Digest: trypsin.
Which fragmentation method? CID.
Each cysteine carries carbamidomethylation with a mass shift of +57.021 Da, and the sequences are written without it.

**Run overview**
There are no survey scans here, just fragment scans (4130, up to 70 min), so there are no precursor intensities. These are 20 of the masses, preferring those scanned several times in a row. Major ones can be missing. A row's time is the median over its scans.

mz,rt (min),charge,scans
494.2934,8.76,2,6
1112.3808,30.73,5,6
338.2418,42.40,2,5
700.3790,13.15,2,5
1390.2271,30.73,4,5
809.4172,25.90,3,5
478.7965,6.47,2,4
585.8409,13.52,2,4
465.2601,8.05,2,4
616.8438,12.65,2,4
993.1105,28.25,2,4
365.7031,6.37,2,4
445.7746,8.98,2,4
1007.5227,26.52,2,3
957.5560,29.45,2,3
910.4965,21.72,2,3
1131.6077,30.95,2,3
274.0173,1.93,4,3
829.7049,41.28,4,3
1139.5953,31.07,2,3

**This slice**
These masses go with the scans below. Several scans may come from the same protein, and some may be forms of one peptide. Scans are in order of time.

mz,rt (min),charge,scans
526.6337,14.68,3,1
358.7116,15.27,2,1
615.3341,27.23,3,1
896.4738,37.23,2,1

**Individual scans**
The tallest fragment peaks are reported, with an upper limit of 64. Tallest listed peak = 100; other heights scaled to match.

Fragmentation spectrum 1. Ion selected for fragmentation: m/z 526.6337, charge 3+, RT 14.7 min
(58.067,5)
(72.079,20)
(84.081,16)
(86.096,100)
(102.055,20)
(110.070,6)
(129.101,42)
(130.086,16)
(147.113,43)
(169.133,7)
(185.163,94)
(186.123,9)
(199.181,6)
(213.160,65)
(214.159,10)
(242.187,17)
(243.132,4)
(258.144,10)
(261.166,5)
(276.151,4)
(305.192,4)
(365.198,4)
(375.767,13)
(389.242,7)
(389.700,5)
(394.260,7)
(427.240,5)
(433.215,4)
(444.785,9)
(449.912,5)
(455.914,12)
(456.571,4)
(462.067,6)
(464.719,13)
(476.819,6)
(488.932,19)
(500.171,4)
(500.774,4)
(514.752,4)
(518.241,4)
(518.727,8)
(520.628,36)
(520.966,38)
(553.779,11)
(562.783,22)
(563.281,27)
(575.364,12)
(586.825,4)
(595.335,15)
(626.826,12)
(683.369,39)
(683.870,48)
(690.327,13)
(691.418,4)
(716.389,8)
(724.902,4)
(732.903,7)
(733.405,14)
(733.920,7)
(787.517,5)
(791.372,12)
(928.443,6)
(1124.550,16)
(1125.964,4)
Assignments:
147.113: y1 +K
276.151: y2 +E
389.242: y3 +I
690.327: y6 +DAD
791.372: y7 +T
928.443: y8 +H
464.719: y8++
1124.550: y10 +PV
562.783: y10++
626.826: y11++ +K
683.369: y12++ +L
455.914: y12+++
732.903: y13++ +V
213.160: b2 +IV
787.517: b7
394.260: b7++
444.785: b8++ +T
595.335: b11++ +DAD
716.389: b13++ +IE
129.101: y1-H2O
130.086: y1-NH3
258.144: y2-H2O
553.779: y10-H2O++
586.825: b11-NH3++
185.163: a2
520.628: parent-H2O+++
520.966: parent-NH3+++
242.187: internal LK
243.132: internal IE
72.079: immonium V
84.081: immonium K-NH3
86.096: immonium L/I
102.055: immonium E
110.070: immonium H
563.281: y10++ 13C
683.870: y12++ 13C
First choice: IVLKPVHTDADIEK, 99%

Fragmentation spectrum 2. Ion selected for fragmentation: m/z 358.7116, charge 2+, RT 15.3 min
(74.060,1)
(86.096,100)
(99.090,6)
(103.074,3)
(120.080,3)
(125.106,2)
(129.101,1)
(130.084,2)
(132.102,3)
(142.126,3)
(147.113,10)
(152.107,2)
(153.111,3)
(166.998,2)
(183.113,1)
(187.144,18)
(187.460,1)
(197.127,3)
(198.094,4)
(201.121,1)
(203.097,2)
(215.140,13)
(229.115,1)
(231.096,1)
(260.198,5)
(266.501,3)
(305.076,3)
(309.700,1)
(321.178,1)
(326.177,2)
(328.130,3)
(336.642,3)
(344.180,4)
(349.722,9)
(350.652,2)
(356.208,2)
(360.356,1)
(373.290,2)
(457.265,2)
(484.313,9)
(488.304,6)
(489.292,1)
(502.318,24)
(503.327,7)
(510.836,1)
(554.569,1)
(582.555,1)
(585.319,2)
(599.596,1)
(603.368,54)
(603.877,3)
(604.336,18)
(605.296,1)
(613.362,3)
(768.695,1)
Assignments:
132.102: y1 +I
488.304: y5
229.115: b2 +DI
585.319: b6
201.121: a2
86.096: immonium L/I
First choice: DIGLVSI, 25% or DIGLVSL, 25%
The sequence fits with Ile and with Leu.

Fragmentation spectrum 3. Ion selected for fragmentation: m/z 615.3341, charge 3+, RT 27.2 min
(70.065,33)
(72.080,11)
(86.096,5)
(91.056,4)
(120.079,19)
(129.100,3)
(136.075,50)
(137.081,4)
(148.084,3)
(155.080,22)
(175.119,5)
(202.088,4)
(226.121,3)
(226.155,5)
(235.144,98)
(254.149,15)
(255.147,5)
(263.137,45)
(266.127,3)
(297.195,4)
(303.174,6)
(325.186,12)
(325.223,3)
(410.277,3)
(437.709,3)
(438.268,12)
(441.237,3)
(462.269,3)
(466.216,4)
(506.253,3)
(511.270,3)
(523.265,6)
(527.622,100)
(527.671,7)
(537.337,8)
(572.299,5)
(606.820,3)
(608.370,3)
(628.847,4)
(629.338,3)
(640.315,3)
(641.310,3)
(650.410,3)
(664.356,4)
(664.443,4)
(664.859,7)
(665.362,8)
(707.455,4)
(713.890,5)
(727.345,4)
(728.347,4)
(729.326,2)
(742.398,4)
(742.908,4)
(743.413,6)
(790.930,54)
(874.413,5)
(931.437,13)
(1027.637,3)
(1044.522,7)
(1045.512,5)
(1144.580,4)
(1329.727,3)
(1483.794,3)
Assignments:
175.119: y1 +R
303.174: y2 +Q
511.270: y4 +AH
640.315: y5 +E
727.345: y6 +S
874.413: y7 +F
437.709: y7++
931.437: y8 +G
466.216: y8++
1044.522: y9 +L
572.299: y10++ +V
628.847: y11++ +L
664.356: y12++ +A
713.890: y13++ +V
1483.794: y14 +G
742.398: y14++
790.930: y15++ +P
527.622: y15+++
263.137: b2 +YV
235.144: a2
155.080: internal PG
254.149: internal VPG
325.186: internal PGVA
438.268: internal PGVAL
537.337: internal PGVALV
70.065: immonium P
72.080: immonium V
86.096: immonium L/I
120.079: immonium F
136.075: immonium Y
664.859: y12++ 13C
665.362: y12++ 13C2
728.347: y6 13C
First choice: YVPGVALVLGFSEAHQR isolated at M+1, 90%

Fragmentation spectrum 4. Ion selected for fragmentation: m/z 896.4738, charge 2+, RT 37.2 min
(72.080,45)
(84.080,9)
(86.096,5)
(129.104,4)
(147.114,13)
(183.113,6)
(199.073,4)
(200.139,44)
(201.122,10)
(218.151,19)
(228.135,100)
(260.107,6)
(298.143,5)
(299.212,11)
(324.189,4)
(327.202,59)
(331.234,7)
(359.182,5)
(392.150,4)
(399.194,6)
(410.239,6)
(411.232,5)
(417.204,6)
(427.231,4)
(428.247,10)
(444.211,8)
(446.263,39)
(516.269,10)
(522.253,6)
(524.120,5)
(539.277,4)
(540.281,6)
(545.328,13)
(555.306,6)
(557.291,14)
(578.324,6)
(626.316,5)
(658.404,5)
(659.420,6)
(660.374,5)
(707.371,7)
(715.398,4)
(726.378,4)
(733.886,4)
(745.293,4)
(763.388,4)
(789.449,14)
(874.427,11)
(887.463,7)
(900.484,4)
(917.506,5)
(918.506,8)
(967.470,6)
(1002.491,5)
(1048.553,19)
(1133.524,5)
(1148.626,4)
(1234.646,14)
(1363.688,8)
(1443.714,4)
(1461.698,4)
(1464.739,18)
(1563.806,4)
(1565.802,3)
Assignments: none
First choice: unknown

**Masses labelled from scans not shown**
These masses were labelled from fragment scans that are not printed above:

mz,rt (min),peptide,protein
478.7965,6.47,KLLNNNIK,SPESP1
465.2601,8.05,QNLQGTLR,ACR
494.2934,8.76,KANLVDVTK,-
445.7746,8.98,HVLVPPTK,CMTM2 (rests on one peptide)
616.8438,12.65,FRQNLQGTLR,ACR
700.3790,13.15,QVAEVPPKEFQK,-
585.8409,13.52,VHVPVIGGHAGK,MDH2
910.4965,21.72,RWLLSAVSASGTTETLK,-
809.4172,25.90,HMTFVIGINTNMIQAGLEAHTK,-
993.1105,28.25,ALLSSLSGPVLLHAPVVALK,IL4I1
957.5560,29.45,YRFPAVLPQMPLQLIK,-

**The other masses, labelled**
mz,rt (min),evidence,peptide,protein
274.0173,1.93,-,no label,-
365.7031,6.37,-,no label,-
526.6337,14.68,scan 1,IVLKPVHTDADIEK,-
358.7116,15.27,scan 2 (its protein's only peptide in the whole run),DIGLVSI (only a guess),"SOS2, if the peptide is right (rests on one peptide)"
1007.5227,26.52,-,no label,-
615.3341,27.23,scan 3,YVPGVALVLGFSEAHQR isolated at M+1,-
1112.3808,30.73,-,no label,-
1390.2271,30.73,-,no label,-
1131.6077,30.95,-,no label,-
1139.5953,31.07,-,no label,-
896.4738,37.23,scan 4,no label,-
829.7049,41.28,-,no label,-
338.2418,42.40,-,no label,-